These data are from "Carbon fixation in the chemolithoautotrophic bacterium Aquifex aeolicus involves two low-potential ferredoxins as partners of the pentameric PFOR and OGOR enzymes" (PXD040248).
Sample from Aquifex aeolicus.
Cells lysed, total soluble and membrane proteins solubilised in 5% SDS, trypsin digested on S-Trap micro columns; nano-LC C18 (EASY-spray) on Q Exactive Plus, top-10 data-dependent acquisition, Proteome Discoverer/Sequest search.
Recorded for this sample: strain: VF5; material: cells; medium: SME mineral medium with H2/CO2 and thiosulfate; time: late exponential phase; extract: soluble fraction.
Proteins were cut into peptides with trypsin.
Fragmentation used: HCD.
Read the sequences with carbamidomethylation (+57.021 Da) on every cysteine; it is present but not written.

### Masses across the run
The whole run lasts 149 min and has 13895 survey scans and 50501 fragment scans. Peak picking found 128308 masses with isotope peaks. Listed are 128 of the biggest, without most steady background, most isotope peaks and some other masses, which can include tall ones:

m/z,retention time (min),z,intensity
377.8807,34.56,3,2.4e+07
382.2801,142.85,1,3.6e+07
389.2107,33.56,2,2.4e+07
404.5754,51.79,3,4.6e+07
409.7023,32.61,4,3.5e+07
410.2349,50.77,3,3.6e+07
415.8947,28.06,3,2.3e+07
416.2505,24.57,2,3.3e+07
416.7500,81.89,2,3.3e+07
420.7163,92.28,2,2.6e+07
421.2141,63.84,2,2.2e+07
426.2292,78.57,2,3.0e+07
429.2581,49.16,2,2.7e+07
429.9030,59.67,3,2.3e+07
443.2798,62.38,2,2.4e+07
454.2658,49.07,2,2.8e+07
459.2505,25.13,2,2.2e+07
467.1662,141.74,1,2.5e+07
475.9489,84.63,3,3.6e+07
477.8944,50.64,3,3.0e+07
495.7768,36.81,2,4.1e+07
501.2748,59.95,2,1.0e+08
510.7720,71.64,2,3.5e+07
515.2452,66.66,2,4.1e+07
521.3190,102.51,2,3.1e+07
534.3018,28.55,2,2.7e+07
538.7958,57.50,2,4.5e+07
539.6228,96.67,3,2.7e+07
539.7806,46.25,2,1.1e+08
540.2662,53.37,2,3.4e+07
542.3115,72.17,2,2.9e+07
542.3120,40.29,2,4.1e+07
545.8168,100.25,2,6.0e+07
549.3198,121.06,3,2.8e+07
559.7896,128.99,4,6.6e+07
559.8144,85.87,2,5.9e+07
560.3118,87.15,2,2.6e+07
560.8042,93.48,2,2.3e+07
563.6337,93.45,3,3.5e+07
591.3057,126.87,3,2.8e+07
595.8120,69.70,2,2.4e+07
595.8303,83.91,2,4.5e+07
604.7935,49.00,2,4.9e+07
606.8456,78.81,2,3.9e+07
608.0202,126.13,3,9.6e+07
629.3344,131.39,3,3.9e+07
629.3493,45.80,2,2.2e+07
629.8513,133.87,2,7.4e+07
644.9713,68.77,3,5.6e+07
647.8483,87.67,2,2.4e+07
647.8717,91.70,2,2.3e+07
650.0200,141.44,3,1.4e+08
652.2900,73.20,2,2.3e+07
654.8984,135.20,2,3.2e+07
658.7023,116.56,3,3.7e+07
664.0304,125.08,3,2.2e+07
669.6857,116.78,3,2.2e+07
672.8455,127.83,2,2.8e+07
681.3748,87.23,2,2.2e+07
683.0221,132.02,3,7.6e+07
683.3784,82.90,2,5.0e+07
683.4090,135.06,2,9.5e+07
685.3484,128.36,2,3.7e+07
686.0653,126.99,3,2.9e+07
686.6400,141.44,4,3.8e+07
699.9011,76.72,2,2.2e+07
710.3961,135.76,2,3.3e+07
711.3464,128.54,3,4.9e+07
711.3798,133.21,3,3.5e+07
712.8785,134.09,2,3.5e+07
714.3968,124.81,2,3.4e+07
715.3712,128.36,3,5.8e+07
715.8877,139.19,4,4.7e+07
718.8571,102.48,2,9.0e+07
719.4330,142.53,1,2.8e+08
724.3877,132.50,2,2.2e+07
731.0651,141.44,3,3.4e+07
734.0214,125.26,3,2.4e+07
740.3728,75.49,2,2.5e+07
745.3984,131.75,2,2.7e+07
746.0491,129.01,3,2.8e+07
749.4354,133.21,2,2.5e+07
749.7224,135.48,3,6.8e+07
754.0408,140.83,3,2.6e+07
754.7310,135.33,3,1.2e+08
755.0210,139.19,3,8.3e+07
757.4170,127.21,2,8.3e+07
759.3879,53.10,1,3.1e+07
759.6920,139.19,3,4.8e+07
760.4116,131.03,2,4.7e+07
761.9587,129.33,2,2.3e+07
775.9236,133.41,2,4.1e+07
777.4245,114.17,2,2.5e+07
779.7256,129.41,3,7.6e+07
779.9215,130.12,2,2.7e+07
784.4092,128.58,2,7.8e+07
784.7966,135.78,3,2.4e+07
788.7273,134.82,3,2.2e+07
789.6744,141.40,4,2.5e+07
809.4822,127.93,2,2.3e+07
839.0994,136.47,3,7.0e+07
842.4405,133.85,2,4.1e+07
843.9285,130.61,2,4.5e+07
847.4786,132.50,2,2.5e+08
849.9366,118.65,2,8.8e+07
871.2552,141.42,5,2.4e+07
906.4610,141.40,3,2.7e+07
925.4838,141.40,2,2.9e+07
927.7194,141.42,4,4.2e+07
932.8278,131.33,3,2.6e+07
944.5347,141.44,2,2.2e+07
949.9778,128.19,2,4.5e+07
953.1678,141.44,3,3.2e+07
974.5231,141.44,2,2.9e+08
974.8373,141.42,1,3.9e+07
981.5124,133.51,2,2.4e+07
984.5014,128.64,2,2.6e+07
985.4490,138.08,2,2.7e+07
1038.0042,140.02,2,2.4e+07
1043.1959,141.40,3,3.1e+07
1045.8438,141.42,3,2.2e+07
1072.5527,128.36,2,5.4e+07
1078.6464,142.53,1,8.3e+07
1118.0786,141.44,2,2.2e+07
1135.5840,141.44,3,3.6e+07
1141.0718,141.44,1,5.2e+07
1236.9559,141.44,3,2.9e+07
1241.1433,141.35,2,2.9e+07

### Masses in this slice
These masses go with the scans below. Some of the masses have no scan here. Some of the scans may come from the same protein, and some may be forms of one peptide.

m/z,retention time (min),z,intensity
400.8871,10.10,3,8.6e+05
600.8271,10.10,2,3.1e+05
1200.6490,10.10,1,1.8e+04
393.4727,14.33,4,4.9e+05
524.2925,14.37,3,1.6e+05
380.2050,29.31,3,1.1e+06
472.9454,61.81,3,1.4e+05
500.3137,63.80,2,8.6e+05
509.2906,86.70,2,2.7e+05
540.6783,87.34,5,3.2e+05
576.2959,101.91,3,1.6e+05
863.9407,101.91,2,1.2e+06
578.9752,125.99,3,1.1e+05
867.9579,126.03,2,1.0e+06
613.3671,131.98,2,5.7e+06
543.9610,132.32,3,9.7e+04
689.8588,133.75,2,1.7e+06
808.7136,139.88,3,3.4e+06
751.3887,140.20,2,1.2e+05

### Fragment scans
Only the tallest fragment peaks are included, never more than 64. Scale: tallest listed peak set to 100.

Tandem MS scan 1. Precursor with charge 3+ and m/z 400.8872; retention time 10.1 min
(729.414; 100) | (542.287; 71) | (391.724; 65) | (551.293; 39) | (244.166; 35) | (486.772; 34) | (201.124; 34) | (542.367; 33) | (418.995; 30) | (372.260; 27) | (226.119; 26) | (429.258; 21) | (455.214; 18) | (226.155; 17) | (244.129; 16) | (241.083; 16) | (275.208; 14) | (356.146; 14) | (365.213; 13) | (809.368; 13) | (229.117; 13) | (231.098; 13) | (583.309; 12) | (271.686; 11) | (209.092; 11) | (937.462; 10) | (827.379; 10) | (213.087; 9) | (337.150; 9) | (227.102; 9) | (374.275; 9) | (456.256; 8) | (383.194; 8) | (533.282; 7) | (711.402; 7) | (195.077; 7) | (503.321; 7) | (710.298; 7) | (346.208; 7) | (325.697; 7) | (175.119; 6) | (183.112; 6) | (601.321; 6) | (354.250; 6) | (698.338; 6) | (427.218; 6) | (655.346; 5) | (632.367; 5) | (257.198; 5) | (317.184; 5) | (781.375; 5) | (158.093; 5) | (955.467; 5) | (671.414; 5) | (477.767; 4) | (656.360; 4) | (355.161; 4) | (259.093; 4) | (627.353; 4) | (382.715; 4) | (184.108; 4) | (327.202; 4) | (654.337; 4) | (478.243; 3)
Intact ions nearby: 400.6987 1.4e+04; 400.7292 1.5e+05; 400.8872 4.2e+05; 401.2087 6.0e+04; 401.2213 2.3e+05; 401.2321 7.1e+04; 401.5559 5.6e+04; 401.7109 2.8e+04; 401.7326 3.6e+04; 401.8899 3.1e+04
Peptide call: VEDKPEEVKK
Probability: 0.99
Close rivals: none in contention
From: 5,10-methylenetetrahydrofolate reductase (metF, O67422)
Ions assigned:
729.414: y6
542.287: y9-H2O^2
551.293: y9^2
486.772: y8^2
201.124: a2
429.258: y7^2
455.214: b4-NH3
226.155: int. KP
244.129: int. DK
241.083: int. EE-H2O
275.208: y2
356.146: int. PEE
365.213: y6^2
809.368: b7-H2O
229.117: b2
231.098: int. EE-CO
583.309: int. PEEVK
209.092: int. PE-H2O
827.379: b7
227.102: int. PE
374.275: y3
711.402: y6-H2O
503.321: y4
698.338: b6
632.367: y5
257.198: y2-H2O
477.767: y8-H2O^2
259.093: int. EE

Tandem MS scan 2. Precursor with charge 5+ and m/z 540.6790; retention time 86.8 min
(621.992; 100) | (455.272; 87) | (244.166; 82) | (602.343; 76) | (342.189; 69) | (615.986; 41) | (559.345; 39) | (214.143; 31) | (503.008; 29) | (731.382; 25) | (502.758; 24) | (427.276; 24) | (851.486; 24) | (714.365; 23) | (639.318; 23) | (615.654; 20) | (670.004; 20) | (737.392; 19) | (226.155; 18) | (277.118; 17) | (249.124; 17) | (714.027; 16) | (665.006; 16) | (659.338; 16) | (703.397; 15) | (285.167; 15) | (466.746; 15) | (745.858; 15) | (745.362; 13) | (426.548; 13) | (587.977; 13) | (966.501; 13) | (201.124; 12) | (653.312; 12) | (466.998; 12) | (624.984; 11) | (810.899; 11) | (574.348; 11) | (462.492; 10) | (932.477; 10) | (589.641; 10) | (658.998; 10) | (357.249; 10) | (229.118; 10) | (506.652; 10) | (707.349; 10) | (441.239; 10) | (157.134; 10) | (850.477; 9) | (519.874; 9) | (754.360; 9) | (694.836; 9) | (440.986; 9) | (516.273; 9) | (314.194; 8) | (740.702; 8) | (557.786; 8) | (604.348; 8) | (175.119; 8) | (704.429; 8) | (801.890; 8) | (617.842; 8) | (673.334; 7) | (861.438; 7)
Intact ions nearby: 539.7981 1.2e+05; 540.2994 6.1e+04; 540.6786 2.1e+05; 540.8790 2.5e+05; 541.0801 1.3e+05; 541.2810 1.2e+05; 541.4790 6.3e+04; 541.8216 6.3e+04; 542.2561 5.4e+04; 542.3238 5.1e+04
Peptide call: unassigned

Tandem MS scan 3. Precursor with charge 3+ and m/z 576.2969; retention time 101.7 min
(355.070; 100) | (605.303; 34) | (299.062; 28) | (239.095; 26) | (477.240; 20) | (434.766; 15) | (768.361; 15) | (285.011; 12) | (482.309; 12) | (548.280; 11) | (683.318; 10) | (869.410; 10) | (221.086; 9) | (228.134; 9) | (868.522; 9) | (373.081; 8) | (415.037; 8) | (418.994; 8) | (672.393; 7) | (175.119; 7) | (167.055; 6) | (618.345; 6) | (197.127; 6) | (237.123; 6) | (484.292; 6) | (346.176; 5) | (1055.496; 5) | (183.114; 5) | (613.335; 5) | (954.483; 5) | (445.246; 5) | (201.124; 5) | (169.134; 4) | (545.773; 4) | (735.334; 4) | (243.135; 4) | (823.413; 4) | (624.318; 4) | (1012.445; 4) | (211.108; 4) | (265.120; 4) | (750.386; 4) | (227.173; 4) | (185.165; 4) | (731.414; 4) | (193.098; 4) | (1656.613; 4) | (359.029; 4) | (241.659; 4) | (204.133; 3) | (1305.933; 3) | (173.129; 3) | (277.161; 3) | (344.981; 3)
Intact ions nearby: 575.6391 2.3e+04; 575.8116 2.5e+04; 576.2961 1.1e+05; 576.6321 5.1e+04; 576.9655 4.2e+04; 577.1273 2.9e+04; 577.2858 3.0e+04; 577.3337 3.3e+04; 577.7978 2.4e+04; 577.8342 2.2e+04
Peptide call: LNPTFVSVTYGAGGSTR
Probability: 0.99
Close rivals: none in contention
From: 5,10-methylenetetrahydrofolate reductase (metF, O67422)
Ions assigned:
605.303: y7
477.240: y5
768.361: y8
548.280: y6
869.410: y9
228.134: b2
175.119: y1
346.176: y3-NH3
1055.496: y11
445.246: int. PTFV
211.108: b2-NH3
750.386: y15^2

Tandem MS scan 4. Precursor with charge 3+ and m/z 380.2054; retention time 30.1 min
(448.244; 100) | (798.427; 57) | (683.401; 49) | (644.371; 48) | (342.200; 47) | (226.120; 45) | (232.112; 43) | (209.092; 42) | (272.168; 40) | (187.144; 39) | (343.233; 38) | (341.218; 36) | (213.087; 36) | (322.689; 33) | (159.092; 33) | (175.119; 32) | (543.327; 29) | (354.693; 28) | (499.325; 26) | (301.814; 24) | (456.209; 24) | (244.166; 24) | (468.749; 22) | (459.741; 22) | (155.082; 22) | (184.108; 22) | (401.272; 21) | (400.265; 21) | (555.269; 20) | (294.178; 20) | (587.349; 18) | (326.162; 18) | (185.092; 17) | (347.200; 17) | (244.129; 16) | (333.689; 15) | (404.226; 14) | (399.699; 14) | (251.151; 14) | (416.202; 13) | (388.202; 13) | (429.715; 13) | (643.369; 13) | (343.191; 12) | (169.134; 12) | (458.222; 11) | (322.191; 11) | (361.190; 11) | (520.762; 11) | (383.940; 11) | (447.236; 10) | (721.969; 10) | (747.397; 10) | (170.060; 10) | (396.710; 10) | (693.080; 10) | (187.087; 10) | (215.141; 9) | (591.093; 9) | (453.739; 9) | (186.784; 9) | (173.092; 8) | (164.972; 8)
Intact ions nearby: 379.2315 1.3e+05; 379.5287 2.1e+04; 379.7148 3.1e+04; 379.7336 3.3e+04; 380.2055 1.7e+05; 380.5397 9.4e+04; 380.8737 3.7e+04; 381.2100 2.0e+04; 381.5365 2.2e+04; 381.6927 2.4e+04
Peptide call: DKPDWRPPK
Probability: 0.99
Close rivals: none in contention
From: 5,10-methylenetetrahydrofolate reductase (metF, O67422)
Ions assigned:
448.244: y7^2
798.427: y6
683.401: y5
342.200: y5^2
226.120: b2-H2O
341.218: y3
159.092: W immonium
456.209: b4
244.166: y2
555.269: int. PDWR
244.129: b2
333.689: y5-NH3^2
399.699: b6^2

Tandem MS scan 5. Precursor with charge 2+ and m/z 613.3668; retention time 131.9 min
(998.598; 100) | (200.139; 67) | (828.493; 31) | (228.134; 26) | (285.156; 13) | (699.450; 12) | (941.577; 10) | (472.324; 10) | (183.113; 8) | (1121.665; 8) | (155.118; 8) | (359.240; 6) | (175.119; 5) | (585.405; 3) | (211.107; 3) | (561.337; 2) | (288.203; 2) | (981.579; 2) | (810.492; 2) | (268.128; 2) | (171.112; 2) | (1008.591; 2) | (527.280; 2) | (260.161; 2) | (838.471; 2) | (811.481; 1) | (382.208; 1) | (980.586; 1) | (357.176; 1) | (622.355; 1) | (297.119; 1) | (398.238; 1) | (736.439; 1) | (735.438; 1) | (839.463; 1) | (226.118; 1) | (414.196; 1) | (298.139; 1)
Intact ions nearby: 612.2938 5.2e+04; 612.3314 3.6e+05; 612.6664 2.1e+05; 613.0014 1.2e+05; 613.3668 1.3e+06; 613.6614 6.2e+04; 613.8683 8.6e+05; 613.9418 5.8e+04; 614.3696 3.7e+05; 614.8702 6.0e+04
Peptide call: NIGIENILALR
Probability: 0.99
Close rivals: none in contention
From: 5,10-methylenetetrahydrofolate reductase (metF, O67422)
Ions assigned:
998.598: y9
200.139: a2
828.493: y7
228.134: b2
285.156: b3
699.450: y6
941.577: y8
472.324: y4
359.240: y3
175.119: y1
585.405: y5
211.107: b2-NH3
288.203: y2
981.579: y9-NH3
268.128: b3-NH3
171.112: int. IG
527.280: b5
980.586: y9-H2O
357.176: int. IEN
398.238: b4
414.196: int. GIEN

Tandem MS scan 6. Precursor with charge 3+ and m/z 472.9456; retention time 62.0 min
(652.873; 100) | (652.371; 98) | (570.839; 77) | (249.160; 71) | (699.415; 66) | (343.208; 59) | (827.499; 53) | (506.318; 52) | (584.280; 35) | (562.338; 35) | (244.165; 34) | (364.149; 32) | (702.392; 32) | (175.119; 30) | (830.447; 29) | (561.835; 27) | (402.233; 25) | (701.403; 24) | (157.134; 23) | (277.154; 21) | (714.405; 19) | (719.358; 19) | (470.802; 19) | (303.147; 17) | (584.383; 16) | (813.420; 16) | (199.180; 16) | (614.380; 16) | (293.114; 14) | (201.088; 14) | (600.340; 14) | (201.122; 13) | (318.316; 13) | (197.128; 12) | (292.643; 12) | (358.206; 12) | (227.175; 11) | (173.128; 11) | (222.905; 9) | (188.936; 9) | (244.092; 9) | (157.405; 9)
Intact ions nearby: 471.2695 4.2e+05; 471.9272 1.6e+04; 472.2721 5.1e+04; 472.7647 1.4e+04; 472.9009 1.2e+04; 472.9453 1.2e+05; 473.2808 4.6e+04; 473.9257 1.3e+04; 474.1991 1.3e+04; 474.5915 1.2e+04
Peptide call: IYEAIKDKIPAR
Probability: 0.99
Close rivals: none in contention
From: 5,10-methylenetetrahydrofolate reductase (metF, O67422)
Ions assigned:
652.873: y11^2 M+1
652.371: y11^2
570.839: y10^2
249.160: a2
699.415: y6
343.208: y3
506.318: y9^2
562.338: y10-H2O^2 M+1
364.149: int. YEA
175.119: y1
561.835: y10-H2O^2
277.154: b2
470.802: y8^2
584.383: y5
293.114: int. YE
201.088: int. EA

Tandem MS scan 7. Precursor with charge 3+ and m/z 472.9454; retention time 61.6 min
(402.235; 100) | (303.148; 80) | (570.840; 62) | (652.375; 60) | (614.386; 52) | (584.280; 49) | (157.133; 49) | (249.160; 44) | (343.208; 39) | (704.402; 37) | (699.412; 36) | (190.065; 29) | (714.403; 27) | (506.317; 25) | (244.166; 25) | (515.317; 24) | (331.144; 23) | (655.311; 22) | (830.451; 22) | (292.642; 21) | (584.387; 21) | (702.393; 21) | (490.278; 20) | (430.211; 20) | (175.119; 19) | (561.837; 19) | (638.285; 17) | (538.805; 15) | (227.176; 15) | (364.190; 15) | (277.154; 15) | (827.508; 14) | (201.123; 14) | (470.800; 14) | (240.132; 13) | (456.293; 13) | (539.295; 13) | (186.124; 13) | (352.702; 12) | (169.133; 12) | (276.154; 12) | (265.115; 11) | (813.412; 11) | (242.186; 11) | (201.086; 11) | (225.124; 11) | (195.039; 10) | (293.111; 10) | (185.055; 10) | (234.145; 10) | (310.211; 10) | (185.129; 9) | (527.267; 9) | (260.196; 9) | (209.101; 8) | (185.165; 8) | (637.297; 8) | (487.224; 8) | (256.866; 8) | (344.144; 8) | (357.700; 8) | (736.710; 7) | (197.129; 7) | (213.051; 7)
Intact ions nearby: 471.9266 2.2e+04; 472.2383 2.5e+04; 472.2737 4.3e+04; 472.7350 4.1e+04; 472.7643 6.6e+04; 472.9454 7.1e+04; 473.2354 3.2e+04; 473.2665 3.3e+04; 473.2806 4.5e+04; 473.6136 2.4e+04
The same precursor as scan 6 and at about the same time. Shared peaks include scan 6's y1, y3, y5, y6, y8^2, y9^2, y10^2 and y11^2.
Peptide call: IYEAIKDKIPAR
Probability: 0.99
Close rivals: none in contention
From: 5,10-methylenetetrahydrofolate reductase (metF, O67422)
Ions assigned:
570.840: y10^2
652.375: y11^2
249.160: a2
343.208: y3
699.412: y6
506.317: y9^2
584.387: y5
175.119: y1
561.837: y10-H2O^2
277.154: b2
827.508: y7
470.800: y8^2
456.293: y4

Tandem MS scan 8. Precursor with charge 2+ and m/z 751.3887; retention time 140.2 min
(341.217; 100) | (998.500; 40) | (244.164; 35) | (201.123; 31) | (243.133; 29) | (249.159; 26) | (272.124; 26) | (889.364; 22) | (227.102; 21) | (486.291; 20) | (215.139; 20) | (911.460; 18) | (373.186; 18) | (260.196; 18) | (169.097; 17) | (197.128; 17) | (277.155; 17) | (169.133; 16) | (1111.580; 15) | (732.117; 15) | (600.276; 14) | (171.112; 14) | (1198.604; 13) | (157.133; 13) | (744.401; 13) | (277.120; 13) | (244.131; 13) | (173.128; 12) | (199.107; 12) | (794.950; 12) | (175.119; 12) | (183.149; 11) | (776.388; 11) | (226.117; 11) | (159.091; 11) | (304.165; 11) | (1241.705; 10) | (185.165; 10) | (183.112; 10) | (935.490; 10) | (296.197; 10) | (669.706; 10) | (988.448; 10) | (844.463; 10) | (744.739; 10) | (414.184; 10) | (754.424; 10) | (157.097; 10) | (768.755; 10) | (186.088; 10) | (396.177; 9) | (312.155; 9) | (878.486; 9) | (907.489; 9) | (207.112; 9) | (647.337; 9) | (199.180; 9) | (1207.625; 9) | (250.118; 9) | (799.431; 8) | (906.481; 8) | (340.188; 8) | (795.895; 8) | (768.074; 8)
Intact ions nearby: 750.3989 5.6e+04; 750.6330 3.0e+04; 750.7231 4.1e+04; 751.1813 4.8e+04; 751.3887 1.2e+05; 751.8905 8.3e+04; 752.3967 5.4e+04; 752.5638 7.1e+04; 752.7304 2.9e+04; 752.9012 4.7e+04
Peptide call: GVFSISFEFFPPK
Probability: 0.99
Close rivals: none in contention
From: 5,10-methylenetetrahydrofolate reductase (metF, O67422)
Ions assigned:
341.217: y3
998.500: y8
244.164: y2
911.460: y7
373.186: b4-H2O
1111.580: y9
1198.604: y10
304.165: b3
157.097: b2

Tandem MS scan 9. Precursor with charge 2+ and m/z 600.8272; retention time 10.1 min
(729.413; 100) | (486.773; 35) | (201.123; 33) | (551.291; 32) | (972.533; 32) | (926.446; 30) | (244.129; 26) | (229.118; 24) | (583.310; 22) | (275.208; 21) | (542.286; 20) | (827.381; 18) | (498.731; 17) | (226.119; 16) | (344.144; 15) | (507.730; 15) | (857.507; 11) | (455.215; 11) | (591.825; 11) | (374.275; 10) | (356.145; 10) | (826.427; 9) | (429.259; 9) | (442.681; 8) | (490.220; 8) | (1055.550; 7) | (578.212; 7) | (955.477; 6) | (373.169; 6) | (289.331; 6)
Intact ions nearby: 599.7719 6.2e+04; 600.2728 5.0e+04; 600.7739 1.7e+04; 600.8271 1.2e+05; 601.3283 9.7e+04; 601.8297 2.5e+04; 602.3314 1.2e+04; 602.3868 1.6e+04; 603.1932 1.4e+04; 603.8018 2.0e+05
Same neutral mass as scan 1, at another charge and at about the same time. Recurring here: scan 1's b2, b7, y2, y3, y6, y7^2, y8^2 and y9^2.
Peptide call: VEDKPEEVKK
Probability: 0.99
Close rivals: none in contention
From: 5,10-methylenetetrahydrofolate reductase (metF, O67422)
Ions assigned:
729.413: y6
486.773: y8^2
201.123: a2
551.291: y9^2
972.533: y8
926.446: b8
244.129: int. DK
229.118: b2
583.310: int. PEEVK
275.208: y2
542.286: y9-H2O^2
827.381: b7
344.144: b3
857.507: y7
455.215: b4-NH3
591.825: precursor-H2O^2
374.275: y3
356.145: int. PEE
429.259: y7^2
373.169: int. EDK

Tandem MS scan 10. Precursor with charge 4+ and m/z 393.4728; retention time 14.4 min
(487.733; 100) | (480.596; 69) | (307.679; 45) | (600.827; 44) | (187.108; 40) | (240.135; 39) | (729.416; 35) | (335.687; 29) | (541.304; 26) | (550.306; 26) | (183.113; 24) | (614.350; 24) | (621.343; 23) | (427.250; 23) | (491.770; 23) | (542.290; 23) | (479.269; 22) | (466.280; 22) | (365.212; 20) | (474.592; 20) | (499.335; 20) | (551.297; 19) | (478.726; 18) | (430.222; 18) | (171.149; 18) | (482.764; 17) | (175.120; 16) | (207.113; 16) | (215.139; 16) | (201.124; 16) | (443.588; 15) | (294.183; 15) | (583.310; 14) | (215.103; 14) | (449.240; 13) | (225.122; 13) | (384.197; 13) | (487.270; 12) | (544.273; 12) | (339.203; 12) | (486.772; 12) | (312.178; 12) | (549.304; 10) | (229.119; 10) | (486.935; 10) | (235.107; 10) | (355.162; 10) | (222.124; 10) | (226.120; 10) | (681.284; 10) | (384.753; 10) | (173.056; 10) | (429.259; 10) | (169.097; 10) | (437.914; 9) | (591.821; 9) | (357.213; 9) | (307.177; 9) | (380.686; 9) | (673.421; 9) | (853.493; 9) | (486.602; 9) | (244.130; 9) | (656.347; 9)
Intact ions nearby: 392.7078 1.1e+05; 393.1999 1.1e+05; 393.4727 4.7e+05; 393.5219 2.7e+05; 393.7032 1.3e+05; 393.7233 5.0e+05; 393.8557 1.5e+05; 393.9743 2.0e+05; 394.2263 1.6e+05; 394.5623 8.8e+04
Relative to scan 9, this peptide measures about 370.22 Da heavier. Shared peaks include that scan's y6, y7^2, y8^2 and y9^2.
Peptide call: LEKVEDKPEEVKK
Probability: 0.99
Close rivals: none in contention
From: 5,10-methylenetetrahydrofolate reductase (metF, O67422)
Ions assigned:
307.679: y5-H2O^2
600.827: y10^2
729.416: y6
614.350: y5-H2O
542.290: y9-H2O^2
365.212: y6^2
551.297: y9^2
215.139: a2
443.588: y11^3
583.310: int. PEEVK
225.122: b2-H2O
487.270: y12^3 M+2
339.203: int. EKV-H2O
486.772: y8^2
486.935: y12^3 M+1
429.259: y7^2
591.821: y10-H2O^2
357.213: int. EKV
486.602: y12^3

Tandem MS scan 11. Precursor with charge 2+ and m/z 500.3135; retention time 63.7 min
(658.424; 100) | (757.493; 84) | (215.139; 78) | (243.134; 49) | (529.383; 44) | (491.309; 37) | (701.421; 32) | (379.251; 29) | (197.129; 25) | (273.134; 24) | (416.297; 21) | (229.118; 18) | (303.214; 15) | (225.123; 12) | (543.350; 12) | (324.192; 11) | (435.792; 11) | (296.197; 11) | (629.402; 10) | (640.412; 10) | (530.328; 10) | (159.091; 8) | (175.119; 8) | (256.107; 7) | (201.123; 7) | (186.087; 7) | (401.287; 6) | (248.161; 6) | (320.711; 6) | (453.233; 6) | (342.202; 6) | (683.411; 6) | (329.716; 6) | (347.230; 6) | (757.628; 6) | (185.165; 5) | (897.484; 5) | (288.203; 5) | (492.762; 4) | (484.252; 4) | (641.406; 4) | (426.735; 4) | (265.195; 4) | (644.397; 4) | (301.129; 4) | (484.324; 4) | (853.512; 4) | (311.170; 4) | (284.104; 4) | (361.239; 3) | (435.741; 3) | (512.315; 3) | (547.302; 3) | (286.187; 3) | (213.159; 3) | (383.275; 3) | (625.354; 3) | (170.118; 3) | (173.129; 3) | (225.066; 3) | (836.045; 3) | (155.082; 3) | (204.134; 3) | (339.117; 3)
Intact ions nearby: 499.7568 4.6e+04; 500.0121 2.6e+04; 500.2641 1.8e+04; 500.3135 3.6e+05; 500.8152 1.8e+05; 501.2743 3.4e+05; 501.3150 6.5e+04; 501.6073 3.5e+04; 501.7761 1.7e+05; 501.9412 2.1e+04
Peptide call: ELVELIRK
Probability: 0.99
Close rivals: none in contention
From: 5,10-methylenetetrahydrofolate reductase (metF, O67422)
Ions assigned:
658.424: y5
757.493: y6
215.139: a2
243.134: b2
529.383: y4
491.309: precursor-H2O^2
379.251: y6^2
416.297: y3
229.118: int. VE
303.214: y2
225.123: b2-H2O
324.192: b3-H2O
435.792: y7^2
640.412: y5-H2O
201.123: int. VE-CO
320.711: y5-H2O^2
453.233: b4-H2O
342.202: b3
329.716: y5^2
185.165: int. LV-CO
265.195: y4^2
853.512: b7
286.187: y2-NH3
213.159: int. LV
383.275: int. LIR
Apparently also in the isolation window: NWGTPVVTK, 2+, precursor 501.27. Ions: y2 248.161, b2 301.129, y3 347.230, y5 543.350, y6 644.397, y7 701.421

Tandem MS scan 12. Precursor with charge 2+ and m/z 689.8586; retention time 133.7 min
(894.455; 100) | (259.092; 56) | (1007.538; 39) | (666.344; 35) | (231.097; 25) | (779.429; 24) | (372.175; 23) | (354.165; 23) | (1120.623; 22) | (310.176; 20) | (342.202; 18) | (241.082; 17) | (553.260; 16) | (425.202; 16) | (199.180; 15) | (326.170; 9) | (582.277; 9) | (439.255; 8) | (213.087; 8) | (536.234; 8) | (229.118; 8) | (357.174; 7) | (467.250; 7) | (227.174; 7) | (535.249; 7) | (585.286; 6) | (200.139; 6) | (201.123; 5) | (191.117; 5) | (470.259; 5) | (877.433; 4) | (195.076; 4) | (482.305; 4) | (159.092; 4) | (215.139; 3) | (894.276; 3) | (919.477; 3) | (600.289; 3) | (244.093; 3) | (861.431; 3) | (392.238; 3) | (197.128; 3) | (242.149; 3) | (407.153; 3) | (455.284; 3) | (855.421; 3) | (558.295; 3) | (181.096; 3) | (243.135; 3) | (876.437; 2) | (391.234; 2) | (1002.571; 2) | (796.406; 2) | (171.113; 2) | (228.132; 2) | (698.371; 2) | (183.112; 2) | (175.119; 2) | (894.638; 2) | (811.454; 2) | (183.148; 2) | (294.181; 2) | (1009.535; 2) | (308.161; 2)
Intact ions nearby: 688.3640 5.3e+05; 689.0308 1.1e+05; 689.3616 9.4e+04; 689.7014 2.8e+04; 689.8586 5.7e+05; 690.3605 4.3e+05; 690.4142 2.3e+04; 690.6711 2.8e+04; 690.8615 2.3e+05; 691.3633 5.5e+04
Peptide call: EELIDILQDYK
Probability: 0.99
Close rivals: none in contention
From: 5,10-methylenetetrahydrofolate reductase (metF, O67422)
Ions assigned:
894.455: y7
259.092: b2
1007.538: y8
666.344: y5
231.097: a2
779.429: y6
372.175: b3
354.165: b3-H2O
1120.623: y9
310.176: y2
342.202: int. LID
241.082: b2-H2O
553.260: y4
425.202: y3
199.180: int. LI-CO
582.277: b5-H2O
536.234: y4-NH3
229.118: int. ID
357.174: int. LQD
467.250: b4-H2O
227.174: int. LI
535.249: y4-H2O
201.123: int. ID-CO
470.259: int. DILQ
877.433: y7-NH3
215.139: int. EL-CO
600.289: b5
244.093: int. QD
242.149: int. LQ
407.153: int. QDY
455.284: int. LIDI
243.135: int. EL
876.437: y7-H2O

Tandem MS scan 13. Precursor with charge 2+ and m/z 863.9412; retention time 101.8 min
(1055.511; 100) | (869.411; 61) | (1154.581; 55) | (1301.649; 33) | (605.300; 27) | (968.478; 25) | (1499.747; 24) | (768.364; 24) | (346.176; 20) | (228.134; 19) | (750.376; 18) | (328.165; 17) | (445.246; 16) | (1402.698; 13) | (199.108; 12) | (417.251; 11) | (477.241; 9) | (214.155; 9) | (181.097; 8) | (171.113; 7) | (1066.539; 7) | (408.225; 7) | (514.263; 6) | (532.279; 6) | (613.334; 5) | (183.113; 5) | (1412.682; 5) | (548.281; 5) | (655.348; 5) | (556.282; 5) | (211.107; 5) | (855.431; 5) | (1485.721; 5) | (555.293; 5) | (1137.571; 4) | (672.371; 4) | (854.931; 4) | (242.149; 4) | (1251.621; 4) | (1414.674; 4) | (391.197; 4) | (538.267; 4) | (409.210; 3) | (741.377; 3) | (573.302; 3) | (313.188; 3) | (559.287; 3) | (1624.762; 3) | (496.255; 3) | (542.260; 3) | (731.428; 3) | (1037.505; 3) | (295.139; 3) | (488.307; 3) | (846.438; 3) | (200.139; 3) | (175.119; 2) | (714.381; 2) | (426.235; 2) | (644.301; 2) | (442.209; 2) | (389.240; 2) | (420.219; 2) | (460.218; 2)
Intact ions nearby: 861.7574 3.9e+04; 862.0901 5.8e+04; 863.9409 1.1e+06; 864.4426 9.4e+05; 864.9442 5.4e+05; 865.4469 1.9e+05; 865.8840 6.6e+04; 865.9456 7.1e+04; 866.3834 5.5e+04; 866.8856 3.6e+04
Same neutral mass as scan 3, at another charge and at about the same time. Recurring here: scan 3's y1, y5, y6, y7, y8, y9, y11 and y15^2.
Peptide call: LNPTFVSVTYGAGGSTR
Probability: 0.99
Close rivals: none in contention
From: 5,10-methylenetetrahydrofolate reductase (metF, O67422)
Ions assigned:
1055.511: y11
869.411: y9
1154.581: y12
1301.649: y13
605.300: y7
968.478: y10
1499.747: y15
768.364: y8
346.176: y3-NH3
228.134: b2
750.376: y15^2
445.246: int. PTFV
1402.698: y14
199.108: int. PT
477.241: y5
181.097: int. PT-H2O
171.113: int. PT-CO
408.225: b4-H2O
532.279: int. PTFVS
548.281: y6
655.348: b6-NH3
556.282: b5-NH3
211.107: b2-NH3
855.431: precursor-NH3^2
555.293: b5-H2O
672.371: b6
854.931: precursor-H2O^2
409.210: b4-NH3
741.377: y15-H2O^2
573.302: b5
1037.505: y11-H2O
200.139: a2
175.119: y1
426.235: b4
420.219: y4
460.218: y5-NH3
Apparently also in the isolation window: QIAYNAGYDGSVVLEK, 2+, precursor 863.94. Ions: b2 242.149, b3 313.188, y3 389.240, y4 488.307, y7 731.428, y10 1066.539, y11 1137.571, y12 1251.621, y14 1485.721

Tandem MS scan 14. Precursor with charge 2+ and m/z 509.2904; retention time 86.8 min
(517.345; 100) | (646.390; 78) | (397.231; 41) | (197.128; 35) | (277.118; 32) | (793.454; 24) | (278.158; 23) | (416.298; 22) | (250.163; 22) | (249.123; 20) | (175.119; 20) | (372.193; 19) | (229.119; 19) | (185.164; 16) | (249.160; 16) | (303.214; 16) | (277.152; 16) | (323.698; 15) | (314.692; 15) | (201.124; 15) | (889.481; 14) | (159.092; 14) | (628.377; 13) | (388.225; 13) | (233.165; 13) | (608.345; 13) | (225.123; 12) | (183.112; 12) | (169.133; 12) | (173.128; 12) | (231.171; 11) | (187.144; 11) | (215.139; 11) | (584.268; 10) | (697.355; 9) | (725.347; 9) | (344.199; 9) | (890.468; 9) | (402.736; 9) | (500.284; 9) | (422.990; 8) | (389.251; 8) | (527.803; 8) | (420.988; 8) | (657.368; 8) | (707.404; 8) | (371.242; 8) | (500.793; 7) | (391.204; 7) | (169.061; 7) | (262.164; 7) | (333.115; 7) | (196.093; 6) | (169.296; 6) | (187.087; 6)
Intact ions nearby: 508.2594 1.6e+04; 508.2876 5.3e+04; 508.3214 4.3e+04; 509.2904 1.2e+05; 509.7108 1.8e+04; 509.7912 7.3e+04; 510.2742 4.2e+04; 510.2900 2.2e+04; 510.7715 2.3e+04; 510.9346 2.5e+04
Peptide call: (pyro)-QLFETIRK
Probability: 0.99
Close rivals: none in contention
From: 5,10-methylenetetrahydrofolate reductase (metF, O67422)
Ions assigned:
517.345: y4
646.390: y5
397.231: y6^2
197.128: a2
277.118: int. FE
793.454: y6
416.298: y3
249.123: int. FE-CO
372.193: b3
303.214: y2
323.698: y5^2
314.692: y5-H2O^2
628.377: y5-H2O
388.225: y6-H2O^2
225.123: b2
187.144: int. TI-CO
215.139: int. TI
584.268: b5-H2O
697.355: b6-H2O
344.199: a3
500.284: precursor-H2O^2
371.242: int. TIR

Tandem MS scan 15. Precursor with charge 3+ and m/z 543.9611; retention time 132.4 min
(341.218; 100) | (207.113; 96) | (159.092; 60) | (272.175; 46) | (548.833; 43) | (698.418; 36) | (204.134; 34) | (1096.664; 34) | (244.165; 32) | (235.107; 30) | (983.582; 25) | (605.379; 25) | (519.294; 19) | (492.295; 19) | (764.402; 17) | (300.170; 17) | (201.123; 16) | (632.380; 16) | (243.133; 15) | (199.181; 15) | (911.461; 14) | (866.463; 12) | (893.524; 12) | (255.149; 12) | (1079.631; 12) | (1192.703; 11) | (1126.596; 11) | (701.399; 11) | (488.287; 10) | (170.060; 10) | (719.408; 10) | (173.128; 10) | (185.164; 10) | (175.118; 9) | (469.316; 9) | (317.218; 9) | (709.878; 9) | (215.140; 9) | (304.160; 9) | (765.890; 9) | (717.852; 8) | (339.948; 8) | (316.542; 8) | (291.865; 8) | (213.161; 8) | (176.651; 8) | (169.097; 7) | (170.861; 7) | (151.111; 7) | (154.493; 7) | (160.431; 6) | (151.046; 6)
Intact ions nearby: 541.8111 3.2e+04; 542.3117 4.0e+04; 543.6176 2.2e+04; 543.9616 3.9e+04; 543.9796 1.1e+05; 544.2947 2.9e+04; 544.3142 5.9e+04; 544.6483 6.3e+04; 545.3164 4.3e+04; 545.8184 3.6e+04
Against scan 8, the neutral mass is about 128.10 Da heavier. The peaks in common include that scan's y2, y3 and y7.
Peptide call: KGVFSISFEFFPPK
Probability: 0.99
Close rivals: none in contention
From: 5,10-methylenetetrahydrofolate reductase (metF, O67422)
Ions assigned:
341.218: y3
244.165: y2
519.294: b5
764.402: y6
632.380: b6
911.461: y7
866.463: b8
701.399: b7-H2O
488.287: y4
719.408: b7
169.097: b2-NH3

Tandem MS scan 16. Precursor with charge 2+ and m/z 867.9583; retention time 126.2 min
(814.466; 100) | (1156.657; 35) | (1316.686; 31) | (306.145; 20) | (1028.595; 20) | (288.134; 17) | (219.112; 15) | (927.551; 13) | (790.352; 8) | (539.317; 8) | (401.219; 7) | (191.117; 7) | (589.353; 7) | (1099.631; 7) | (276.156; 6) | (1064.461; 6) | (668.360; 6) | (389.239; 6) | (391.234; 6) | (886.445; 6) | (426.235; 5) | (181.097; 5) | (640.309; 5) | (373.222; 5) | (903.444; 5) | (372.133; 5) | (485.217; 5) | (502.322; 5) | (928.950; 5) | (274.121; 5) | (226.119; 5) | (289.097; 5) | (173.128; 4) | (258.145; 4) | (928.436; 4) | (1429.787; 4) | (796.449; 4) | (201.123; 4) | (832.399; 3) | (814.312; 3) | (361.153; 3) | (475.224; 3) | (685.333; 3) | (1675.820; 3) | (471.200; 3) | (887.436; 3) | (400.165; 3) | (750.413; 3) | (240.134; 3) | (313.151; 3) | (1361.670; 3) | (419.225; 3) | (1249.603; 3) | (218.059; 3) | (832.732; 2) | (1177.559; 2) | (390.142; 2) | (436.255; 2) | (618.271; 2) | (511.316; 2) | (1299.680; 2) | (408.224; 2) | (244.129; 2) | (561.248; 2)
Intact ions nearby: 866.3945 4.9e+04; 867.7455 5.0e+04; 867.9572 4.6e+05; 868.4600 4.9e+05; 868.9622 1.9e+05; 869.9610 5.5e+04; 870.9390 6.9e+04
Peptide call: FASLCGATIPQSLIEK
Probability: 0.99
Close rivals: none in contention
From: 5,10-methylenetetrahydrofolate reductase (metF, O67422)
Ions assigned:
814.466: y7
1156.657: y11
1316.686: y12
306.145: b3
1028.595: y9
288.134: b3-H2O
219.112: b2
927.551: y8
790.352: b8-H2O
539.317: int. PQSLI
401.219: b4-H2O
191.117: a2
589.353: y5
1099.631: y10
276.156: y2
668.360: int. PQSLIE
389.239: y3
391.234: a4
426.235: int. IPQS
903.444: b9-H2O
502.322: y4
274.121: int. LC
226.119: int. PQ
289.097: int. CGA
173.128: int. SL-CO
258.145: y2-H2O
796.449: y7-H2O
201.123: int. SL
361.153: int. SLC
313.151: int. PQS
419.225: b4
218.059: int. CG
390.142: int. CGAT
618.271: b6-H2O
561.248: b5-H2O

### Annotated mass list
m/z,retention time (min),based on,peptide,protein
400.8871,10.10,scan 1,VEDKPEEVKK,metF
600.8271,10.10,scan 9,VEDKPEEVKK,metF
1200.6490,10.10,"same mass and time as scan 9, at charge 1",VEDKPEEVKK,metF
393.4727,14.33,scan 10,LEKVEDKPEEVKK,metF
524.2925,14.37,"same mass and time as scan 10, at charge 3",LEKVEDKPEEVKK,metF
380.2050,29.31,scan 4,DKPDWRPPK,metF
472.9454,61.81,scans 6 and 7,IYEAIKDKIPAR,metF
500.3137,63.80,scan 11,ELVELIRK,metF
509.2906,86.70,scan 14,(pyro)-QLFETIRK,metF
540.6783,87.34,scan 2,no label,-
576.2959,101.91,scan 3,LNPTFVSVTYGAGGSTR,metF
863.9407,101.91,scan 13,LNPTFVSVTYGAGGSTR,metF
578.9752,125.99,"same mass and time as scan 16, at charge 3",FASLCGATIPQSLIEK,metF
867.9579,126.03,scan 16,FASLCGATIPQSLIEK,metF
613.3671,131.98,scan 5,NIGIENILALR,metF
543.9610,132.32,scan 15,KGVFSISFEFFPPK,metF
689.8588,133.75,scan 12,EELIDILQDYK,metF
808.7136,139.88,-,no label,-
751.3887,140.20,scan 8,GVFSISFEFFPPK,metF

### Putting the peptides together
- Scans 1, 3, 4, 5, 6, 7, 8, 9, 10, 11, 12, 13, 14, 15 and 16: 12 peptides of 5,10-methylenetetrahydrofolate reductase (metF, O67422). These scans cover residues 9-22, 29-36, 40-56, 86-107, 113-121, 129-136, 220-248 and 283-294 of its 296 residues.